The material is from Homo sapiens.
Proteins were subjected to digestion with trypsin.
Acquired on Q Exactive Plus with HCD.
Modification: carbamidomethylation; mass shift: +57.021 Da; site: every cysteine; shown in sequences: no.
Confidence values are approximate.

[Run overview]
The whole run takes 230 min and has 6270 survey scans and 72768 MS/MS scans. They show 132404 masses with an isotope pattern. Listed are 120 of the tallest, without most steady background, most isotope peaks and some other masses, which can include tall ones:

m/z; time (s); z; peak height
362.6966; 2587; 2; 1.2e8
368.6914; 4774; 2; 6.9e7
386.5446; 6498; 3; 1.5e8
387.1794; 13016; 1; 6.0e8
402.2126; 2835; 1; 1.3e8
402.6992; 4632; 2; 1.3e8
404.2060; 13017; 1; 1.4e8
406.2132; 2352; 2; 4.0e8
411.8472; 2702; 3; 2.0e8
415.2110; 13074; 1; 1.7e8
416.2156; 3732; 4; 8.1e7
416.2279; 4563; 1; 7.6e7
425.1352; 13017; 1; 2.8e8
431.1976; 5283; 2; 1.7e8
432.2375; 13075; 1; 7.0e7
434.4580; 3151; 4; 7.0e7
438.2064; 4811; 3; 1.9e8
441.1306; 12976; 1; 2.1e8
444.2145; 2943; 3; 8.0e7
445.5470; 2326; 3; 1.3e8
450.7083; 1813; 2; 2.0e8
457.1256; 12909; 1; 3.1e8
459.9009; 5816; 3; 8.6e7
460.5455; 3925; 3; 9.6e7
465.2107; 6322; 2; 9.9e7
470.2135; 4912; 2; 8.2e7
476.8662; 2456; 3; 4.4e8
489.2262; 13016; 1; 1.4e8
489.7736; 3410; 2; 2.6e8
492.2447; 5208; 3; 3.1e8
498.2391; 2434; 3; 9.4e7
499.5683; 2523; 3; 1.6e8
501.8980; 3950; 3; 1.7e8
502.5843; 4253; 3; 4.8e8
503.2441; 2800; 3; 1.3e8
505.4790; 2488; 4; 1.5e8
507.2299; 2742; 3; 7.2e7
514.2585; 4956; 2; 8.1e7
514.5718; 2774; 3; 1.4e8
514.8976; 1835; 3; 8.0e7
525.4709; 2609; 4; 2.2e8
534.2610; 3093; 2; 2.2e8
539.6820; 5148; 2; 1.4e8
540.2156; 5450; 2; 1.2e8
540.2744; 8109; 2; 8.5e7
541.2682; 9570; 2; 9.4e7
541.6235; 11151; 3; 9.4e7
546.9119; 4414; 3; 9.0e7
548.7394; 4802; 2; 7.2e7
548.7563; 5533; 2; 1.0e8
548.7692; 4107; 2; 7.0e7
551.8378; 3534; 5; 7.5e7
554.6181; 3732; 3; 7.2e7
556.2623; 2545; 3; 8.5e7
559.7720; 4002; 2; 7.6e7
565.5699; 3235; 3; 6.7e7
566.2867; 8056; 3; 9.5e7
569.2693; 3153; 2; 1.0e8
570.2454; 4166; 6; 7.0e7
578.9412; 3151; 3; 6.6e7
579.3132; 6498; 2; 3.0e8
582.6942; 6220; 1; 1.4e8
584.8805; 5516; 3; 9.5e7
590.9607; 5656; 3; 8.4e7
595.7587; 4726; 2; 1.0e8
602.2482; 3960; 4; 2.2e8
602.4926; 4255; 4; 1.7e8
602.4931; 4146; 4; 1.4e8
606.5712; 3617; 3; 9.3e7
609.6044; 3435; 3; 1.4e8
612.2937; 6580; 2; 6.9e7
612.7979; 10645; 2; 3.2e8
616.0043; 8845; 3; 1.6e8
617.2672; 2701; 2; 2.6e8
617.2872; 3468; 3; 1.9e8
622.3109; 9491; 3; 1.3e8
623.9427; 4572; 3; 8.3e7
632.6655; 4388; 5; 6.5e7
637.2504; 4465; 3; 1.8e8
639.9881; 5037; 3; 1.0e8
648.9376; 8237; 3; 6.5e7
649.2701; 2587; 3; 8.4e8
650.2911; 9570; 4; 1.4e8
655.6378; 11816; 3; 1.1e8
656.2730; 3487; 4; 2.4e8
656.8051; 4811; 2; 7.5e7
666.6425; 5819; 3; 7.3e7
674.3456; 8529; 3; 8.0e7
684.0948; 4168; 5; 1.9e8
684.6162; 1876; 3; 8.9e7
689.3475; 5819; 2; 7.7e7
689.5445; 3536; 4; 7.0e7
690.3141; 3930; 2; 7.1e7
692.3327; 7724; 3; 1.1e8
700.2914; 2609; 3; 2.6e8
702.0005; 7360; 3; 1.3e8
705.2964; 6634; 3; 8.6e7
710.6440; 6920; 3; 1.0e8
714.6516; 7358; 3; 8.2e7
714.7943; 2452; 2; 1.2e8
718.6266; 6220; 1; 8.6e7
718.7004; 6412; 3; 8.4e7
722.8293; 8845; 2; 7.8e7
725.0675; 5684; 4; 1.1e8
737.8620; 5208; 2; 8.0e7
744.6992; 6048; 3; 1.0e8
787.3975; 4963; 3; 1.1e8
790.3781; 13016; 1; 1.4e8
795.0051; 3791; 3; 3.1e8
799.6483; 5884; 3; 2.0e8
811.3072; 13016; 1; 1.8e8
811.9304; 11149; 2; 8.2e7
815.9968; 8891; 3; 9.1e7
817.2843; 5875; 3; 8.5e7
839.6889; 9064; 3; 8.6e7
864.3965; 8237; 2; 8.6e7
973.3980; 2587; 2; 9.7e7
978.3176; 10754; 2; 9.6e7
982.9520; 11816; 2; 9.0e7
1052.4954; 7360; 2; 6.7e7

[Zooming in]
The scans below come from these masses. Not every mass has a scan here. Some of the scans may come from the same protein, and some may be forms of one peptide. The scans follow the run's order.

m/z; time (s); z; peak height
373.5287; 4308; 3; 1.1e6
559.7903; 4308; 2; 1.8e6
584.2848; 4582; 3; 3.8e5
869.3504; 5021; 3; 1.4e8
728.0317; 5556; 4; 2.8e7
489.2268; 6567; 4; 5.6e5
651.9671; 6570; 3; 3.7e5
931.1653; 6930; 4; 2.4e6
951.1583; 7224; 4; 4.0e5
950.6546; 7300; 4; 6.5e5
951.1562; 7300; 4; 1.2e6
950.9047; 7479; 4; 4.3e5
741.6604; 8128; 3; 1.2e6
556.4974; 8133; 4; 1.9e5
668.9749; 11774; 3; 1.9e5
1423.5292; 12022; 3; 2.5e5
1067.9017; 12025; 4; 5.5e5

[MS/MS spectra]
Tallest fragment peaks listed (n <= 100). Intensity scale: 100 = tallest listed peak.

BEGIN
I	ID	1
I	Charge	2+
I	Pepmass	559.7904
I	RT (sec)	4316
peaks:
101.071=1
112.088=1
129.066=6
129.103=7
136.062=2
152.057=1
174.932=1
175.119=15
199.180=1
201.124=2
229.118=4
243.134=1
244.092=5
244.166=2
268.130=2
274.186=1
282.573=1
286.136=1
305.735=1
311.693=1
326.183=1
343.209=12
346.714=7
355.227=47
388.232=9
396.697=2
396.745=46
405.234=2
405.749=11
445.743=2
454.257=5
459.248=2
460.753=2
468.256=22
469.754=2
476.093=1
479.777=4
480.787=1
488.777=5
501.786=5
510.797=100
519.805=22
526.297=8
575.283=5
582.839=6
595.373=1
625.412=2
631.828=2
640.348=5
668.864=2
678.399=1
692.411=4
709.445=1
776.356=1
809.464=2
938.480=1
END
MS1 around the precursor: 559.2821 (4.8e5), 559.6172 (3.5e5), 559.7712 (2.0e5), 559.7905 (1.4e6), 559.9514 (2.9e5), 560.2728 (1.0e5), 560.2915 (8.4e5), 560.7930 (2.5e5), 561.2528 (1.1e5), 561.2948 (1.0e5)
Assignments: y1 (175.12), y3 (343.21), y6 (709.45), y6²⁺ (355.23), b2 (229.12), y3-NH3 (326.18), y6-NH3²⁺ (346.71), y7-H3PO4²⁺ (396.75), y8-H3PO4²⁺ (454.26), a2 (201.12), prec-H3PO4²⁺ (510.80), Imm-R-NH3 (112.09)
Candidates, best first:
1) LDT(ph)PLRPAR (confidence 0.99)
From: T-lymphocyte surface antigen Ly-9 (LY9, Q9HBG7)

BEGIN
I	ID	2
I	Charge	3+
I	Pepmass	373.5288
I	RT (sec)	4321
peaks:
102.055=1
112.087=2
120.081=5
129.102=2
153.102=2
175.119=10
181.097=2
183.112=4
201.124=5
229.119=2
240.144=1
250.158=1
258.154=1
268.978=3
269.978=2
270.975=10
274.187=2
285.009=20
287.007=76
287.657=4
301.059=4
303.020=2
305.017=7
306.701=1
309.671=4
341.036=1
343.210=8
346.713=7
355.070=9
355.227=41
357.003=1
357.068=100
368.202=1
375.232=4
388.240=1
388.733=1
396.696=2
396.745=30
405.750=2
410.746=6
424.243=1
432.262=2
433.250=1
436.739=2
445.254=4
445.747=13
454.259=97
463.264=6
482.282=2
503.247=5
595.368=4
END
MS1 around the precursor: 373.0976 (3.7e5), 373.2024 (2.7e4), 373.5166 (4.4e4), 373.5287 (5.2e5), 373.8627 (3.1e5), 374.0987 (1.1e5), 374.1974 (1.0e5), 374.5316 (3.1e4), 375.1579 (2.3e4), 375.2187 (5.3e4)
The same neutral mass as scan 1, in a different charge state and at about the same time. Recurring here: scan 1's b2, y1, y3 and y6²⁺.
Assignments: y1 (175.12), y3 (343.21), y4²⁺ (250.16), y5²⁺ (306.70), y6²⁺ (355.23), y8²⁺ (503.25), b2 (229.12), y4-NH3 (482.28), y5-NH3 (595.37), y6-NH3²⁺ (346.71), y7-H3PO4²⁺ (396.75), y8-H3PO4²⁺ (454.26), a2 (201.12), Imm-R-NH3 (112.09)
Candidates, best first:
1) LDT(ph)PLRPAR (confidence 0.99)
From: T-lymphocyte surface antigen Ly-9 (LY9, Q9HBG7)

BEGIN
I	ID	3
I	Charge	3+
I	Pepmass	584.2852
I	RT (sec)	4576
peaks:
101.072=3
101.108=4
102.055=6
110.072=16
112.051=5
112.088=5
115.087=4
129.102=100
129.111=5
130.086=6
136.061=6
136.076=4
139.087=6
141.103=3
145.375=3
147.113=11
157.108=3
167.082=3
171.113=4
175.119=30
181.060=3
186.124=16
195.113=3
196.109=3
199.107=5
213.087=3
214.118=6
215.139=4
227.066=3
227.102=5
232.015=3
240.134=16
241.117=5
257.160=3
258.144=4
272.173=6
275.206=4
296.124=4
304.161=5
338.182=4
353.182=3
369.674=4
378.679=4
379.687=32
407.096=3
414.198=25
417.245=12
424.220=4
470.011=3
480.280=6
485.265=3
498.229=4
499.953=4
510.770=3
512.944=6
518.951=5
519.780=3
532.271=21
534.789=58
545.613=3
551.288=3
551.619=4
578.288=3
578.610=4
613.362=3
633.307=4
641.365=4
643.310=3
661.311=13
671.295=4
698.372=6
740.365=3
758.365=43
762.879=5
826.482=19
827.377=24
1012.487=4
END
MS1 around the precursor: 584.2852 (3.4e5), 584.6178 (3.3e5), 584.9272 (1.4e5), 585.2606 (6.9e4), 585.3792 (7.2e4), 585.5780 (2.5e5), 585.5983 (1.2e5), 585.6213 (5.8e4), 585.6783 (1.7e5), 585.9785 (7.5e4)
Assignments: y1 (175.12), y2 (304.16), y3 (417.25), y4 (532.27), y5 (661.31), y6 (758.37), y6²⁺ (379.69), b2 (258.14), b6 (641.37), b7 (698.37), b8 (826.48), y1-H2O (157.11), y5-H2O (643.31), y6-H2O (740.37), y7-H3PO4 (827.38), y7-H3PO4²⁺ (414.20), y14-H3PO4²⁺ (762.88), b2-H2O (240.13), b2-NH3 (241.12), a1 (101.11), a6 (613.36), prec-H3PO4³⁺ (551.62), prec-H2O³⁺ (578.29), prec-NH3³⁺ (578.61), internal GK (186.12), internal PE-CO (199.11), internal PE (227.10), internal AGK (257.16), Imm-Q (101.07), Imm-E (102.06), Imm-R-NH3 (112.09)
Candidates, best first:
1) KELQAAGKS(ph)PEDLER (confidence 0.99)
From: Glucose-6-phosphate isomerase (GPI, P06744)

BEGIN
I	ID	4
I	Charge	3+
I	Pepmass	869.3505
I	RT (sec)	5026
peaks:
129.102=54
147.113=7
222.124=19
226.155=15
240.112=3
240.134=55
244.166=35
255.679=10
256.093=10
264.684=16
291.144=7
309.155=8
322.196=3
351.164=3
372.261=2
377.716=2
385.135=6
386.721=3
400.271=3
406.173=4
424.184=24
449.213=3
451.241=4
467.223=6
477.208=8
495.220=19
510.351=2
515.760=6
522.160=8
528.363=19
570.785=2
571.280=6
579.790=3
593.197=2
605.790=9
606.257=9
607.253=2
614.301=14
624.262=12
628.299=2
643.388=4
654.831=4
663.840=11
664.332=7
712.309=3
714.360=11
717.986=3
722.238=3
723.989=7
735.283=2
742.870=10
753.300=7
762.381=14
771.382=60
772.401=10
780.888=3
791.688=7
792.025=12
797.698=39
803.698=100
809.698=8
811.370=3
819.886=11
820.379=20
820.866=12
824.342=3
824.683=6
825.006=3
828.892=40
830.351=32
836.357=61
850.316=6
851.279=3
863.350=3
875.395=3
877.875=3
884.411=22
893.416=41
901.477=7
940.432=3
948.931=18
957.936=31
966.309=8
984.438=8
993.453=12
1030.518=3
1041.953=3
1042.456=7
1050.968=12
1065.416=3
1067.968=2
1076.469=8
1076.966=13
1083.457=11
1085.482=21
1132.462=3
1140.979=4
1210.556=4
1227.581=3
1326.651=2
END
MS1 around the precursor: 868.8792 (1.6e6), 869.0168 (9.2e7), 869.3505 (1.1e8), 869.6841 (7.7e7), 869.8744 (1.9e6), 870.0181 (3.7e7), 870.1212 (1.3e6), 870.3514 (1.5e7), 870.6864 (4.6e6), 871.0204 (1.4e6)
Assignments: no assignments
Candidates, best first: no reliable match

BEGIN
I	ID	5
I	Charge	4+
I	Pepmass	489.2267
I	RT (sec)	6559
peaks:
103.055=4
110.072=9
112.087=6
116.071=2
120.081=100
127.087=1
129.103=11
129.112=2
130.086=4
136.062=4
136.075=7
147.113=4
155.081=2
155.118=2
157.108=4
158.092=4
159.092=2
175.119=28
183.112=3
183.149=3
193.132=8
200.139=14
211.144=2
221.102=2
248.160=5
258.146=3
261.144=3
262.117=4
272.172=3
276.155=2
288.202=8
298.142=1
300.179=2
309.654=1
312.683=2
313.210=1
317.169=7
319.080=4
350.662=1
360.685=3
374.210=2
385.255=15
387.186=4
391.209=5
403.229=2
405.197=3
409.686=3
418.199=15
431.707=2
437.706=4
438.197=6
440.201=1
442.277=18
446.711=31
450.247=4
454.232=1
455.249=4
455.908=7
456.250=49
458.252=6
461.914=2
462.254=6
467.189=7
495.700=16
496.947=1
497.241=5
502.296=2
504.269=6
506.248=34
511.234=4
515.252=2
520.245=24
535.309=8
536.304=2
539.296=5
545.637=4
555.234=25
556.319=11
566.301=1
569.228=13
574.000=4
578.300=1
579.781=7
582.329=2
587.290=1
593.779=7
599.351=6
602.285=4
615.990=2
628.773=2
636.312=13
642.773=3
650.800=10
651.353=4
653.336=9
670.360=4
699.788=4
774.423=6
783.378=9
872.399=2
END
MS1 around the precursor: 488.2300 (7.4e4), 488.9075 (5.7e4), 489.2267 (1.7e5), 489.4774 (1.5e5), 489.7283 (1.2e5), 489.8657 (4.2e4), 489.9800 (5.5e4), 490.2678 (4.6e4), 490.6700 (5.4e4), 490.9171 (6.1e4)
Assignments: y1 (175.12), y2 (288.20), y3 (385.26), y3²⁺ (193.13), y4 (442.28), y5 (556.32), y6 (670.36), b2 (313.21), b2²⁺ (157.11), b7²⁺ (467.19), b8²⁺ (495.70), b9²⁺ (569.23), b10²⁺ (642.77), b11²⁺ (699.79), y1-NH3 (158.09), y5-NH3 (539.30), y6-NH3 (653.34), b5-H3PO4²⁺ (317.17), b6-H3PO4²⁺ (360.69), b7-H3PO4²⁺ (418.20), b8-H3PO4²⁺ (446.71), b9-H3PO4²⁺ (520.25), b10-H3PO4²⁺ (593.78), b11-H3PO4²⁺ (650.80), a1 (129.11), internal GP-CO (127.09), internal GP (155.08), internal PL-CO (183.15), internal PL (211.14), internal FN (262.12), Imm-H (110.07), Imm-R-NH3 (112.09), Imm-F (120.08)
Candidates, best first:
1) RRHNS(ph)SDGFFNNGPLR (confidence 0.75)
2) RRHNSS(ph)DGFFNNGPLR (confidence 0.25)
The fragments leave the site open.
From: Vasculin-like protein 1 (GPBP1L1, Q9HC44)

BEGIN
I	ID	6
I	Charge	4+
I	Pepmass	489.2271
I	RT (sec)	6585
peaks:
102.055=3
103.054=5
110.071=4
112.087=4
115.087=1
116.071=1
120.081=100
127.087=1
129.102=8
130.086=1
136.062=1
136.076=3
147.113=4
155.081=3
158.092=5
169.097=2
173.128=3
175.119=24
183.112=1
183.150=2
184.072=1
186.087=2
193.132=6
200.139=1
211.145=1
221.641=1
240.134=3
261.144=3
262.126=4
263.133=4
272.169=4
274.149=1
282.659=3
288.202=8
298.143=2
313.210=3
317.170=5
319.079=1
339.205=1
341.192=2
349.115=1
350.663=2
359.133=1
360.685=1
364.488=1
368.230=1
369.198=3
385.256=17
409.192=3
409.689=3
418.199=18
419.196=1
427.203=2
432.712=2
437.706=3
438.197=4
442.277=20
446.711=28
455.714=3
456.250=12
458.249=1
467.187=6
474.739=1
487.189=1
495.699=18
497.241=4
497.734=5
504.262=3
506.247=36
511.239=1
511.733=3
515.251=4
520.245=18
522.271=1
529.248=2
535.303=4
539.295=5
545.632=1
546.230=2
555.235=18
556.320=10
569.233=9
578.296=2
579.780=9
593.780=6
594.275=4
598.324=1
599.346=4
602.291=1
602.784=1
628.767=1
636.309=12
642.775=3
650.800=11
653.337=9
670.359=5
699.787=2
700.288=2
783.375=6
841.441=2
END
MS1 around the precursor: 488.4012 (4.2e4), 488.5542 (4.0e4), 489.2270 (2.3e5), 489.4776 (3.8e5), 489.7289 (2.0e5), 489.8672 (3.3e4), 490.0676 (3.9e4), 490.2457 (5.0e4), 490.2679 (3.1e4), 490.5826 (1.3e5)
Assignments: y1 (175.12), y2 (288.20), y3 (385.26), y3²⁺ (193.13), y4 (442.28), y4²⁺ (221.64), y5 (556.32), y6 (670.36), b2 (313.21), b4²⁺ (282.66), b7²⁺ (467.19), b8²⁺ (495.70), b9²⁺ (569.23), b11²⁺ (699.79), y1-NH3 (158.09), y3-NH3 (368.23), y5-NH3 (539.30), y6-NH3 (653.34), b4-NH3²⁺ (274.15), b5-H3PO4²⁺ (317.17), b6-H3PO4²⁺ (360.69), b7-H3PO4²⁺ (418.20), b8-H3PO4²⁺ (446.71), b8-NH3²⁺ (487.19), b9-H3PO4²⁺ (520.25), b10-H3PO4²⁺ (593.78), b11-H3PO4²⁺ (650.80), internal GP-CO (127.09), internal GP (155.08), internal PL-CO (183.15), internal PL (211.15), Imm-H (110.07), Imm-R-NH3 (112.09), Imm-F (120.08), b11²⁺+i (700.29)
Candidates, best first:
1) RRHNS(ph)SDGFFNNGPLR (confidence 0.90)
2) RRHNSS(ph)DGFFNNGPLR (confidence 0.10)
The fragments leave the site open.
From: Vasculin-like protein 1 (GPBP1L1, Q9HC44)

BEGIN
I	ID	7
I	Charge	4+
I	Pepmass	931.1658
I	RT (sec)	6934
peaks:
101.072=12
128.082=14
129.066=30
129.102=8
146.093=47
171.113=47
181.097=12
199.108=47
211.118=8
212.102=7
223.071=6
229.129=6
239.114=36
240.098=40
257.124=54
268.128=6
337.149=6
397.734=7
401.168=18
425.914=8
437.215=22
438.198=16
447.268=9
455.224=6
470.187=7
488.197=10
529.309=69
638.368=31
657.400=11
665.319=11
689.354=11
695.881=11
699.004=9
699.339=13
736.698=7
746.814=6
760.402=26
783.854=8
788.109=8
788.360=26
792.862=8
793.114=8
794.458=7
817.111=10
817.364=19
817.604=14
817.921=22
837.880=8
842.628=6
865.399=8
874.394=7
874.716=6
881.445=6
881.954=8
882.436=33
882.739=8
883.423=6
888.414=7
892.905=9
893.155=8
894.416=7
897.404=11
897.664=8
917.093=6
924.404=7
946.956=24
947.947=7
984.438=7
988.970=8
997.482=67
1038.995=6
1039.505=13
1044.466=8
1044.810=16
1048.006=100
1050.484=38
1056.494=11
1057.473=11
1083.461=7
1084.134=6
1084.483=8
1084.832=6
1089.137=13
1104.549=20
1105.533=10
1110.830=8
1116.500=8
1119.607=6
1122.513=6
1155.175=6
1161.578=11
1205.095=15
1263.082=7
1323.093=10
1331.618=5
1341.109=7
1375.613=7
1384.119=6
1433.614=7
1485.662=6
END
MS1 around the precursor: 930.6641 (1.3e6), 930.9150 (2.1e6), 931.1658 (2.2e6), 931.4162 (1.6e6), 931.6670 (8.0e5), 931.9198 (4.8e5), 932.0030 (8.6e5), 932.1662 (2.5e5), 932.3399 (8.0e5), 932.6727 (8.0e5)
Assignments: y5 (529.31), y6 (657.40), y7 (794.46), y7²⁺ (397.73), y8²⁺ (447.27), y11²⁺ (638.37), y11³⁺ (425.91), y12²⁺ (695.88), y13²⁺ (760.40), y14²⁺ (817.92), y15²⁺ (882.44), y16²⁺ (946.96), y17²⁺ (997.48), y17³⁺ (665.32), y18²⁺ (1048.01), y18³⁺ (699.00), y19²⁺ (1104.55), y19³⁺ (736.70), y20²⁺ (1161.58), y21²⁺ (1205.10), y29³⁺ (1089.14), y31³⁺ (1155.18), b2 (257.12), b4 (455.22), y17-NH3²⁺ (988.97), y18-H2O²⁺ (1039.00), y18-NH3²⁺ (1039.51), y24-NH3²⁺ (1341.11), b2-H2O (239.11), b2-NH3 (240.10), b3-NH3 (337.15), b4-H2O (437.22), b4-NH3 (438.20), b9-H3PO4 (924.40), a1 (101.07), a2 (229.13), internal PT-CO (171.11), internal PT-H2O (181.10), internal PT (199.11), internal PTSD (401.17), y18³⁺+i (699.34)
Candidates, best first:
1) QQPTPTSDS(ph)SSDSNLTTEEDEDRPEVHKPISGR selected as M+2 (confidence 0.25)
2) QQPTPTS(ph)DSSSDSNLTTEEDEDRPEVHKPISGR selected as M+2 (confidence 0.25)
3) QQPTPTSDSS(ph)SDSNLTTEEDEDRPEVHKPISGR selected as M+2 (confidence 0.15)
4) QQPTPTSDSSS(ph)DSNLTTEEDEDRPEVHKPISGR selected as M+2 (confidence 0.15)
The fragments leave the site open.
From: T-lymphocyte surface antigen Ly-9 (LY9, Q9HBG7), if the peptide is right

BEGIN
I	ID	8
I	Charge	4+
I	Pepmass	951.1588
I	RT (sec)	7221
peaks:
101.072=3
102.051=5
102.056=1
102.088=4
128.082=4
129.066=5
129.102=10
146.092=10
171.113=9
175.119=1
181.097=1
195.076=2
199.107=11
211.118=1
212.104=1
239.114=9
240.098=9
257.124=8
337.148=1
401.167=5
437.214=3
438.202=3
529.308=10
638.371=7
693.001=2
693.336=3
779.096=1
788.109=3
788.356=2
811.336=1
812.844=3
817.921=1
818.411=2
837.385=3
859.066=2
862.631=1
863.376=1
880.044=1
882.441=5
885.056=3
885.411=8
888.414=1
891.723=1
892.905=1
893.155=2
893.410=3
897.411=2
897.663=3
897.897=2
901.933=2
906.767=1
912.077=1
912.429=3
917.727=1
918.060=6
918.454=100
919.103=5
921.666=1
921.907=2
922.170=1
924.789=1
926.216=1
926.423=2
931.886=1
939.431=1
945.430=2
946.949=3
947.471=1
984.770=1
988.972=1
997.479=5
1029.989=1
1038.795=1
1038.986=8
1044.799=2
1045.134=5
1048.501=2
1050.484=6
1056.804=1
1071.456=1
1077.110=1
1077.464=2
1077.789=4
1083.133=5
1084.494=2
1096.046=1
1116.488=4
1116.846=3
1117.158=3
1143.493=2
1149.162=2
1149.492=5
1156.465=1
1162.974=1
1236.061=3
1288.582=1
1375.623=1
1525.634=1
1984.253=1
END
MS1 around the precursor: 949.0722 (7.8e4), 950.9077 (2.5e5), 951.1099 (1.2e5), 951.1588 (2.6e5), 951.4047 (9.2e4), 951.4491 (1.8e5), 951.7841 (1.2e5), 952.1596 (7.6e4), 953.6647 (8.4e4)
Assignments: y1 (175.12), y5 (529.31), y11²⁺ (638.37), y14²⁺ (817.92), y15²⁺ (882.44), y16²⁺ (946.95), y17²⁺ (997.48), y30³⁺ (1149.49), b2 (257.12), b11 (1116.49), y17-NH3²⁺ (988.97), y18-H3PO4²⁺ (1038.99), y21-H3PO4²⁺ (1236.06), b2-H2O (239.11), b2-NH3 (240.10), b3-NH3 (337.15), b4-H2O (437.21), b4-NH3 (438.20), b8-H2O (837.39), a1 (101.07), internal PTSD (401.17), Imm-E (102.06)
Candidates, best first:
1) QQPTPTSDSSSDS(ph)NLT(ph)TEEDEDRPEVHKPISGR selected as M+2 (confidence 0.30)
From: T-lymphocyte surface antigen Ly-9 (LY9, Q9HBG7), if the peptide is right

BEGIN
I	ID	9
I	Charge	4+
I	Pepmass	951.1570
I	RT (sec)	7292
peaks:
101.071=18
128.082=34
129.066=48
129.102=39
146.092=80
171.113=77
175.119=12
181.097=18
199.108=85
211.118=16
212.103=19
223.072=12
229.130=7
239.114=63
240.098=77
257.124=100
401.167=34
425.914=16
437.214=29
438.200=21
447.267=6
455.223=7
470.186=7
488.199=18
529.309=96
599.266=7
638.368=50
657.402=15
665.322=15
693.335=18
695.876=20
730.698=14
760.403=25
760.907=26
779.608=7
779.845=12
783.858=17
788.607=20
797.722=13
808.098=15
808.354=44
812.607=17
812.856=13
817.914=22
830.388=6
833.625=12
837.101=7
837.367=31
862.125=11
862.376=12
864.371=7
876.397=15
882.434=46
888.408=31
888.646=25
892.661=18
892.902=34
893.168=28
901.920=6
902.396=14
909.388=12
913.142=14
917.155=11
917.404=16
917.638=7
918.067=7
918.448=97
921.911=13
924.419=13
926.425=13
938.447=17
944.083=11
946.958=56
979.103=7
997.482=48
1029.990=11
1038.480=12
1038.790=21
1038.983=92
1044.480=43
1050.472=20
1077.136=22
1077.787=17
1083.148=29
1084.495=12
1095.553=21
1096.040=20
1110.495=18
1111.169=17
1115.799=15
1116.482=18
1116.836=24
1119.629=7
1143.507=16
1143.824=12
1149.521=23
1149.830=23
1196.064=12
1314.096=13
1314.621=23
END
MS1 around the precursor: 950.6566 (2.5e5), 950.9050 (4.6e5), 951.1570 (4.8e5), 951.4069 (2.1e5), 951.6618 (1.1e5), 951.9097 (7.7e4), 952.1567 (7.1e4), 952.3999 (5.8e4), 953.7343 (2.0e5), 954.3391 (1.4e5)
Assignments: y1 (175.12), y5 (529.31), y6 (657.40), y8²⁺ (447.27), y10 (1119.63), y11²⁺ (638.37), y11³⁺ (425.91), y12²⁺ (695.88), y13²⁺ (760.40), y14²⁺ (817.91), y15²⁺ (882.43), y16²⁺ (946.96), y17²⁺ (997.48), y17³⁺ (665.32), y21³⁺ (830.39), y29³⁺ (1115.80), b2 (257.12), b4 (455.22), y16-NH3²⁺ (938.45), y19-H3PO4²⁺ (1095.55), b2-H2O (239.11), b2-NH3 (240.10), b4-H2O (437.21), b4-NH3 (438.20), b8-H3PO4 (837.37), a1 (101.07), a2 (229.13), y13²⁺+i (760.91)
Candidates, best first:
1) QQPTPTS(ph)DSSSDSNLT(ph)TEEDEDRPEVHKPISGR selected as M+2 (confidence 0.10)
2) QQPTPTS(ph)DSSSDS(ph)NLTTEEDEDRPEVHKPISGR selected as M+2 (confidence 0.05)
3) QQPTPTS(ph)DSS(ph)SDSNLTTEEDEDRPEVHKPISGR selected as M+2 (confidence 0.05)
4) QQPTPTS(ph)DSSS(ph)DSNLTTEEDEDRPEVHKPISGR selected as M+2 (confidence 0.05)
The fragments leave the site open.
From: T-lymphocyte surface antigen Ly-9 (LY9, Q9HBG7), if the peptide is right

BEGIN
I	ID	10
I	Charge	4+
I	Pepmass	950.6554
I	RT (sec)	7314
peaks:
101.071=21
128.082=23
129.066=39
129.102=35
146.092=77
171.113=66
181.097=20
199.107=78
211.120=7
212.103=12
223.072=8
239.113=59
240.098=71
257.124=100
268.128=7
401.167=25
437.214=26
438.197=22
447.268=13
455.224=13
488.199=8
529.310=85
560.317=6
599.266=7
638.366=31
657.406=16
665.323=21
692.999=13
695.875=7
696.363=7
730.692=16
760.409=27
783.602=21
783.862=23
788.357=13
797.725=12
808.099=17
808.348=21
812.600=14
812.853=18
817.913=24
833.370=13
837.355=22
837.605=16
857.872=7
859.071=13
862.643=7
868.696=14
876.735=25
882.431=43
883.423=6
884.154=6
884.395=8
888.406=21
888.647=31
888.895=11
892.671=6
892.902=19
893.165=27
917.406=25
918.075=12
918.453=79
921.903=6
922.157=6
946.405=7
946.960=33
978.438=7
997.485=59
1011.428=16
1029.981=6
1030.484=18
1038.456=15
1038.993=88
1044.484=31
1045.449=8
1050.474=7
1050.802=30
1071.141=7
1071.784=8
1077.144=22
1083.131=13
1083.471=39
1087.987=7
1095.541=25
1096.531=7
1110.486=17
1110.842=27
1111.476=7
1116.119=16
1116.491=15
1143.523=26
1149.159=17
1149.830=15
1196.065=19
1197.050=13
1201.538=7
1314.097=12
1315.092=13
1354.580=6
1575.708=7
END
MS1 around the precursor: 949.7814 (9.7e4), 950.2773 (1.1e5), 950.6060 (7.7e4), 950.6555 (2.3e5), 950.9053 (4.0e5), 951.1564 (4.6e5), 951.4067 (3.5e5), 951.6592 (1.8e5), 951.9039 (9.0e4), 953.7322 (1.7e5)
Assignments: y5 (529.31), y6 (657.41), y8²⁺ (447.27), y10²⁺ (560.32), y11²⁺ (638.37), y12²⁺ (695.88), y13²⁺ (760.41), y14²⁺ (817.91), y15²⁺ (882.43), y16²⁺ (946.96), y17²⁺ (997.49), y17³⁺ (665.32), y18²⁺ (1087.99), y20²⁺ (1201.54), b2 (257.12), b4 (455.22), y18-H3PO4²⁺ (1038.99), y19-H3PO4²⁺ (1095.54), y21-H3PO4²⁺ (1196.07), b2-H2O (239.11), b2-NH3 (240.10), b4-H2O (437.21), b4-NH3 (438.20), b10-H3PO4 (1011.43), a1 (101.07), prec-NH3⁴⁺ (946.41), internal PTSD (401.17), internal PTPTSD (599.27)
Candidates, best first:
1) QQPTPTSDS(ph)SSDSNLT(ph)TEEDEDRPEVHKPISGR (confidence 0.20)
2) QQPTPTS(ph)DSSSDSNLT(ph)TEEDEDRPEVHKPISGR (confidence 0.20)
3) QQPTPTSDSS(ph)SDSNLT(ph)TEEDEDRPEVHKPISGR (confidence 0.15)
4) QQPTPTSDSSS(ph)DSNLT(ph)TEEDEDRPEVHKPISGR (confidence 0.10)
The fragments leave the site open.
From: T-lymphocyte surface antigen Ly-9 (LY9, Q9HBG7), if the peptide is right

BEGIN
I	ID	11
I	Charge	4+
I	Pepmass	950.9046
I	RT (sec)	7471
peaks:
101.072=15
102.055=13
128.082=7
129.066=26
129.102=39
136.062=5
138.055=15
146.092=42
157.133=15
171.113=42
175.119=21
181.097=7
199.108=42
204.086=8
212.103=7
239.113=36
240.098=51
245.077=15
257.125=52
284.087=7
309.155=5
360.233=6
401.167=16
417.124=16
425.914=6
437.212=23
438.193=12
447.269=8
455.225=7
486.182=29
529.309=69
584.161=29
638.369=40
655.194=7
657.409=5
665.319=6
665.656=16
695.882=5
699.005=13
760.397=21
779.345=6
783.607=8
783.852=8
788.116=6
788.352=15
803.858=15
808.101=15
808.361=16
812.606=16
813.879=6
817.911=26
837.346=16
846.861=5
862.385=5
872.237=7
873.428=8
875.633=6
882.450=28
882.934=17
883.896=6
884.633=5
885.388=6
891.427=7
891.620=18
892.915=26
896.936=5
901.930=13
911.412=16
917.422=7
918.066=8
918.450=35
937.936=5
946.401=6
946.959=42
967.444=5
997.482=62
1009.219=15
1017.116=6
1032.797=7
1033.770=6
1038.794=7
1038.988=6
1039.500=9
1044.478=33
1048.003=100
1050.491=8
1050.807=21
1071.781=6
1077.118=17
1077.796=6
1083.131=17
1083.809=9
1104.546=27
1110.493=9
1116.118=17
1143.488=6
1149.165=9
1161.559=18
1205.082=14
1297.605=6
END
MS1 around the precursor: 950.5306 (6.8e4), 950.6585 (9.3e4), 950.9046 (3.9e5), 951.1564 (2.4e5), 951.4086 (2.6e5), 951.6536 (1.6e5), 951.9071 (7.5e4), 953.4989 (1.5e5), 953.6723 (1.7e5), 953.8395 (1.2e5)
Assignments: y1 (175.12), y5 (529.31), y6 (657.41), y8²⁺ (447.27), y11²⁺ (638.37), y11³⁺ (425.91), y12²⁺ (695.88), y13²⁺ (760.40), y14²⁺ (817.91), y16²⁺ (946.96), y17²⁺ (997.48), y17³⁺ (665.32), y18²⁺ (1048.00), y18³⁺ (699.01), y19²⁺ (1104.55), y20²⁺ (1161.56), y21²⁺ (1205.08), b2 (257.13), b4 (455.23), y15-H2O²⁺ (873.43), y18-NH3²⁺ (1039.50), y23-NH3²⁺ (1297.61), b2-H2O (239.11), b2-NH3 (240.10), b4-H2O (437.21), b4-NH3 (438.19), a1 (101.07), prec-NH3⁴⁺ (946.40), internal PT-CO (171.11), internal PT-H2O (181.10), internal PT (199.11), internal ED (245.08), Imm-E (102.06), y17³⁺+i (665.66)
Candidates, best first:
1) QQPTPTS(ph)DS(ph)SSDSNLTTEEDEDRPEVHKPISGR selected as M+1 (confidence 0.15)
2) QQPTPTS(ph)DSS(ph)SDSNLTTEEDEDRPEVHKPISGR selected as M+1 (confidence 0.10)
3) QQPTPTSDS(ph)S(ph)SDSNLTTEEDEDRPEVHKPISGR selected as M+1 (confidence 0.10)
4) QQPTPTS(ph)DSSS(ph)DSNLTTEEDEDRPEVHKPISGR selected as M+1 (confidence 0.10)
The fragments leave the site open.
From: T-lymphocyte surface antigen Ly-9 (LY9, Q9HBG7), if the peptide is right

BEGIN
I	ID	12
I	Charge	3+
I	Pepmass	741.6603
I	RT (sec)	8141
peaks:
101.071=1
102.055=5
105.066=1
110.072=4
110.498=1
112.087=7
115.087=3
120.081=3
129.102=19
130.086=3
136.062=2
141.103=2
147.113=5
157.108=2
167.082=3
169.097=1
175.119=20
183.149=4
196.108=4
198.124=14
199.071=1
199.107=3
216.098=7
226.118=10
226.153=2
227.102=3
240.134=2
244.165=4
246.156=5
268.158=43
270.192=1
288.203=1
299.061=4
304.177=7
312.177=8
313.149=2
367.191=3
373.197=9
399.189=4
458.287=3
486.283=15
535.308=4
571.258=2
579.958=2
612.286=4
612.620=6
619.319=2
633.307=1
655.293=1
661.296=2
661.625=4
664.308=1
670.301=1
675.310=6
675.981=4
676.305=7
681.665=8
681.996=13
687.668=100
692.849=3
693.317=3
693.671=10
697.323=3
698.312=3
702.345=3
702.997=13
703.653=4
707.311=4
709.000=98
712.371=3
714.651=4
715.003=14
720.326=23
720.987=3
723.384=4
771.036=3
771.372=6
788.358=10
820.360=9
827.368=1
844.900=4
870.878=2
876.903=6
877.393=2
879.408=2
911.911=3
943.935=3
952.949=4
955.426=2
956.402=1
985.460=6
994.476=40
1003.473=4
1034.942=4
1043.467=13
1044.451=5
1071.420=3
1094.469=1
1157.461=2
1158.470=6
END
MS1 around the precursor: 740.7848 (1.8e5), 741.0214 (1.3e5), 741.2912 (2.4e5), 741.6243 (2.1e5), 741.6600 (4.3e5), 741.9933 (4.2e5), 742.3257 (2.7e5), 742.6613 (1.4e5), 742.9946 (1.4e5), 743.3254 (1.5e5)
Assignments: y1 (175.12), y4 (535.31), y4²⁺ (268.16), y6²⁺ (399.19), y10²⁺ (571.26), y13²⁺ (707.31), y15²⁺ (820.36), y16²⁺ (876.90), b2 (304.18), y1-H2O (157.11), y5-NH3 (633.31), y6-CH4SO²⁺ (367.19), y13-CH4SO²⁺ (675.31), y13-H2O²⁺ (698.31), y15-CH4SO²⁺ (788.36), y16-CH4SO²⁺ (844.90), b3-H3PO4 (373.20), b4-H3PO4 (486.28), b6-H3PO4 (712.37), prec-H3PO4³⁺ (709.00), prec-CH4SO³⁺ (720.33), internal GGT (216.10), Imm-Q (101.07), Imm-E (102.06), Imm-R-NH3 (112.09), Imm-F (120.08)
Candidates, best first:
1) RFS(ph)IPESGQGGTEM(ox)DGFRR (confidence 0.90)
From: Receptor-interacting serine/threonine-protein kinase 3 (RIPK3, Q9Y572)

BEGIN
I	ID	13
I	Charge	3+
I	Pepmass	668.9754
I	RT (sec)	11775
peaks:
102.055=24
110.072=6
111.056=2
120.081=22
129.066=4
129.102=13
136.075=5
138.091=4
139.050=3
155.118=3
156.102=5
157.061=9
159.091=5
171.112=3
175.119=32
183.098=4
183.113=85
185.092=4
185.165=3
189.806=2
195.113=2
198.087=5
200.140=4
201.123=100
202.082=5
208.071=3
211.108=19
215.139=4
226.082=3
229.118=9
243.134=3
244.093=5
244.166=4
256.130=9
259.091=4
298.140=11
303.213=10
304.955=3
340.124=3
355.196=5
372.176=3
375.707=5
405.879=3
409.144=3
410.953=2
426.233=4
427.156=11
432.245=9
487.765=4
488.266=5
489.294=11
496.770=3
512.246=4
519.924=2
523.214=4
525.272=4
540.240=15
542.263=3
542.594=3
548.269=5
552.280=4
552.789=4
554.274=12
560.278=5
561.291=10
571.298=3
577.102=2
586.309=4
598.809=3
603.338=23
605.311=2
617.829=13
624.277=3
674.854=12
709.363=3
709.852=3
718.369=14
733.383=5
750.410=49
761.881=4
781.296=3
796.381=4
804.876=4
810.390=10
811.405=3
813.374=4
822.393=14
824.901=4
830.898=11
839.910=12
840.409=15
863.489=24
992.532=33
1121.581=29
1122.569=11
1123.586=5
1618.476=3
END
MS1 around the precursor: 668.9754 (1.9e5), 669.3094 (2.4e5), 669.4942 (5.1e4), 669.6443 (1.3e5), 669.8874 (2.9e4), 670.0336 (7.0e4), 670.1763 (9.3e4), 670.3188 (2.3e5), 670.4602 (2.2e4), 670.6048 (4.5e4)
Assignments: y1 (175.12), y2 (303.21), y3 (489.29), y4 (603.34), y5 (750.41), y5²⁺ (375.71), y6 (863.49), y6²⁺ (432.25), y7 (992.53), y7²⁺ (496.77), y8 (1121.58), y8²⁺ (561.29), y9²⁺ (617.83), y10²⁺ (674.85), y11²⁺ (718.37), y12²⁺ (761.88), b2 (229.12), y4-NH3 (586.31), y5-NH3 (733.38), y7-H2O²⁺ (487.77), y8-H2O²⁺ (552.28), y11-H2O²⁺ (709.36), y11-NH3²⁺ (709.85), y14-H3PO4²⁺ (839.91), b2-H2O (211.11), b3-H3PO4 (298.14), a1 (102.06), a2 (201.12), internal SN (202.08), internal LE-CO (215.14), internal LE (243.13), internal EE (259.09), internal LEE (372.18), Imm-F (120.08), Imm-W (159.09), y14-H3PO4²⁺+i (840.41)
Candidates, best first:
1) EVS(ph)SSSNLEEIFNWKR (confidence 0.65)
2) EVSS(ph)SSNLEEIFNWKR (confidence 0.30)
The fragments leave the site open.
From: Protein ABHD15 (ABHD15, Q6UXT9)

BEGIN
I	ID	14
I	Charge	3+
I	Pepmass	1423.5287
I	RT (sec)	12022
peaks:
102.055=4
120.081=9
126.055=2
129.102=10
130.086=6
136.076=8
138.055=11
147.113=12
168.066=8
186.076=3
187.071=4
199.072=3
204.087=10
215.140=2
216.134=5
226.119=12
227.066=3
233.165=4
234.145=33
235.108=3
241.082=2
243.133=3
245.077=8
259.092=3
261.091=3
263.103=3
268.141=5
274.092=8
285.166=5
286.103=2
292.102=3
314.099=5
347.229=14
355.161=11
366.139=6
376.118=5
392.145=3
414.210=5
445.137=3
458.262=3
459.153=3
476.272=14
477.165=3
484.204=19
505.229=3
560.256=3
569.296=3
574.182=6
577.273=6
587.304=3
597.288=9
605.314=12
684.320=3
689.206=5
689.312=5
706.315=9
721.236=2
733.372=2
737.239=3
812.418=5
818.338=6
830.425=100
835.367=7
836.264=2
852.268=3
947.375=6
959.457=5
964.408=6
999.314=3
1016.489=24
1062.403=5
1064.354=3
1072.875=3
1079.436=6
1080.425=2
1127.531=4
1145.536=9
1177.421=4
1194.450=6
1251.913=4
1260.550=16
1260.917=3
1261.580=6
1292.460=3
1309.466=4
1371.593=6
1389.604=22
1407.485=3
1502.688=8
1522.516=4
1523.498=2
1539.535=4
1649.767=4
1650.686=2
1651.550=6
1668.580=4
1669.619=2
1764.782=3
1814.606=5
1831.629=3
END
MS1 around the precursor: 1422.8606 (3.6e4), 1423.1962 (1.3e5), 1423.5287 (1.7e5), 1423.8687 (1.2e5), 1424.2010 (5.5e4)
Assignments: y1 (147.11), y2 (234.15), y3 (347.23), y4 (476.27), y5 (605.31), y6 (733.37), y7 (830.43), y9 (1016.49), y10 (1145.54), y11 (1260.55), y12 (1389.60), y13 (1502.69), y14 (1649.77), y15 (1764.78), b2 (285.17), b3 (414.21), b4 (577.27), b5 (706.32), b6 (835.37), b7 (964.41), b8 (1079.44), b9 (1194.45), b12 (1539.54), b13 (1668.58), b14 (1831.63), b19²⁺ (1251.91), y1-H2O (129.10), y1-NH3 (130.09), y2-H2O (216.13), y4-H2O (458.26), y5-H2O (587.30), y7-H2O (812.42), y10-H2O (1127.53), y12-H2O (1371.59), b2-NH3 (268.14), b6-NH3 (818.34), b7-NH3 (947.38), b8-NH3 (1062.40), b9-NH3 (1177.42), b10-NH3 (1292.46), b11-NH3 (1407.49), b12-NH3 (1522.52), b13-NH3 (1651.55), b14-NH3 (1814.61), b17-H3PO4²⁺ (1072.88), internal EG (187.07), internal IE-CO (215.14), internal PQ (226.12), internal ED-H2O (227.07), internal DF-CO (235.11), internal EE-H2O (241.08), internal IE (243.13), internal ED (245.08), internal EE (259.09), internal EM (261.09), internal DF (263.10), internal EPQ (355.16), internal MED (376.12), internal EDF (392.15), internal EPQE (484.20), internal EDFI (505.23), internal PQEEI (597.29), internal PQEEIS (684.32), Imm-E (102.06), Imm-F (120.08), Imm-Y (136.08)
Candidates, best first:
1) QREYEEEDDDDDEYDS(ph)EMEDFIEDEGEPQEEISK selected as M+2 (confidence 0.95)
From: Protein SPT2 homolog (SPTY2D1, Q68D10)

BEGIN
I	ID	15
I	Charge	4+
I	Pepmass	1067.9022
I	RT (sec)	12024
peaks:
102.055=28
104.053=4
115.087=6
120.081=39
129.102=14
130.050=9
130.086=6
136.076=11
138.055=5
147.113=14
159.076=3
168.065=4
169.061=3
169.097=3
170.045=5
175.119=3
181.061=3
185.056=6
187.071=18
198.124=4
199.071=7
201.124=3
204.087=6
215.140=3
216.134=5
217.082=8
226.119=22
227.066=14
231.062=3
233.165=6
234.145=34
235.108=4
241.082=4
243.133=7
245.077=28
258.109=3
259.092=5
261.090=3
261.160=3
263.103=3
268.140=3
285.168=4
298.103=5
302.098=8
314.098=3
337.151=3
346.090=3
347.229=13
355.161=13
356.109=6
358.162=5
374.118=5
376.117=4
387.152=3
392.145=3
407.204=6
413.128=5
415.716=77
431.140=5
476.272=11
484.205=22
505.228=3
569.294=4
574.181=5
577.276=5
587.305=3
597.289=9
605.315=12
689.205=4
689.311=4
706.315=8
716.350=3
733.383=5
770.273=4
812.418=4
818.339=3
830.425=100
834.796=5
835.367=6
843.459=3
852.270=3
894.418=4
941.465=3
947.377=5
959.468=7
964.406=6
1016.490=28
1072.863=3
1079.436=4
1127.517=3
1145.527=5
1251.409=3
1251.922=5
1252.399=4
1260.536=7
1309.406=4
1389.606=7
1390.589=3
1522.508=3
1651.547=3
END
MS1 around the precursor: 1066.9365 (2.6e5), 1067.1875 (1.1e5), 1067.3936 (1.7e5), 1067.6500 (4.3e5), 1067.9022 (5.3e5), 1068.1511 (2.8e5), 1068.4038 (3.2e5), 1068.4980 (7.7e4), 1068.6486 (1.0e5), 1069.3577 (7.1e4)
Assignments: y1 (147.11), y2 (234.15), y3 (347.23), y4 (476.27), y5 (605.32), y6 (733.38), y7 (830.43), y7²⁺ (415.72), y8 (959.47), y9 (1016.49), y10 (1145.53), y12 (1389.61), b2 (285.17), b4 (577.28), b5 (706.32), b6 (835.37), b7 (964.41), b8 (1079.44), b12²⁺ (770.27), b13²⁺ (834.80), b20²⁺ (1309.41), y1-H2O (129.10), y1-NH3 (130.09), y2-H2O (216.13), y5-H2O (587.31), y6-NH3 (716.35), y7-H2O (812.42), y7-NH3²⁺ (407.20), y8-H2O (941.47), y10-H2O (1127.52), b2-NH3 (268.14), b6-NH3 (818.34), b7-NH3 (947.38), b12-NH3 (1522.51), b13-NH3 (1651.55), b17-H3PO4²⁺ (1072.86), internal EG-CO (159.08), internal EG-H2O (169.06), internal EG (187.07), internal PQ-CO (198.12), internal IS (201.12), internal IE-CO (215.14), internal ED-CO (217.08), internal PQ (226.12), internal ED-H2O (227.07), internal DD (231.06), internal FI-CO (233.17), internal DF-CO (235.11), internal EE-H2O (241.08), internal IE (243.13), internal ED (245.08), internal QE (258.11), internal EE (259.09), internal EM (261.09), internal FI (261.16), internal DF (263.10), internal DEG (302.10), internal EPQ-H2O (337.15), internal DDD (346.09), internal EPQ (355.16), internal EED-H2O (356.11), internal IED (358.16), internal EED (374.12), internal MED (376.12), internal QEE (387.15), internal EDF (392.15), internal EDEG (431.14), internal EPQE (484.21), internal EDFI (505.23), internal PQEEI (597.29), Imm-E (102.06), Imm-M (104.05), Imm-F (120.08), Imm-Y (136.08)
Candidates, best first:
1) QREYEEEDDDDDEYDS(ph)EMEDFIEDEGEPQEEISK selected as M+2 (confidence 0.90)
2) QREYEEEDDDDDEY(ph)DSEMEDFIEDEGEPQEEISK selected as M+2 (confidence 0.10)
The fragments leave the site open.
From: Protein SPT2 homolog (SPTY2D1, Q68D10)

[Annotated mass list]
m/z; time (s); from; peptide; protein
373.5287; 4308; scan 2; LDT(ph)PLRPAR; LY9
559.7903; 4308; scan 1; LDT(ph)PLRPAR; LY9
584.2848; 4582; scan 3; KELQAAGKS(ph)PEDLER; GPI
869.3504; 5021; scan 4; unassigned; -
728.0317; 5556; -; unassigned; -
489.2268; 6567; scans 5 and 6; RRHNS(ph)SDGFFNNGPLR (site uncertain); GPBP1L1
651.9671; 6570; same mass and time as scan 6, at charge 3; RRHNS(ph)SDGFFNNGPLR (site uncertain); GPBP1L1
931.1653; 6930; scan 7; QQPTPTSDS(ph)SSDSNLTTEEDEDRPEVHKPISGR selected as M+2 (only a guess); LY9, if the peptide is right
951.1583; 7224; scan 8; QQPTPTSDSSSDS(ph)NLT(ph)TEEDEDRPEVHKPISGR selected as M+2 (only a guess); LY9, if the peptide is right
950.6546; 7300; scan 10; QQPTPTSDS(ph)SSDSNLT(ph)TEEDEDRPEVHKPISGR (only a guess); LY9, if the peptide is right
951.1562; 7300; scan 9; QQPTPTS(ph)DSSSDSNLT(ph)TEEDEDRPEVHKPISGR selected as M+2 (only a guess); LY9, if the peptide is right
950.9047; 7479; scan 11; QQPTPTS(ph)DS(ph)SSDSNLTTEEDEDRPEVHKPISGR selected as M+1 (only a guess); LY9, if the peptide is right
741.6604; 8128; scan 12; RFS(ph)IPESGQGGTEM(ox)DGFRR; RIPK3
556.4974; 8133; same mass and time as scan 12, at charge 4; RFS(ph)IPESGQGGTEM(ox)DGFRR; RIPK3
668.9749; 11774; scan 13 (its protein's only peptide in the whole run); EVS(ph)SSSNLEEIFNWKR (site uncertain); ABHD15 (rests on one peptide)
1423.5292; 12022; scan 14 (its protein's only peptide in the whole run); QREYEEEDDDDDEYDS(ph)EMEDFIEDEGEPQEEISK selected as M+2; SPTY2D1 (rests on one peptide)
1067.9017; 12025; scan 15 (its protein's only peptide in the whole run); QREYEEEDDDDDEYDS(ph)EMEDFIEDEGEPQEEISK selected as M+2 (site uncertain); SPTY2D1 (rests on one peptide)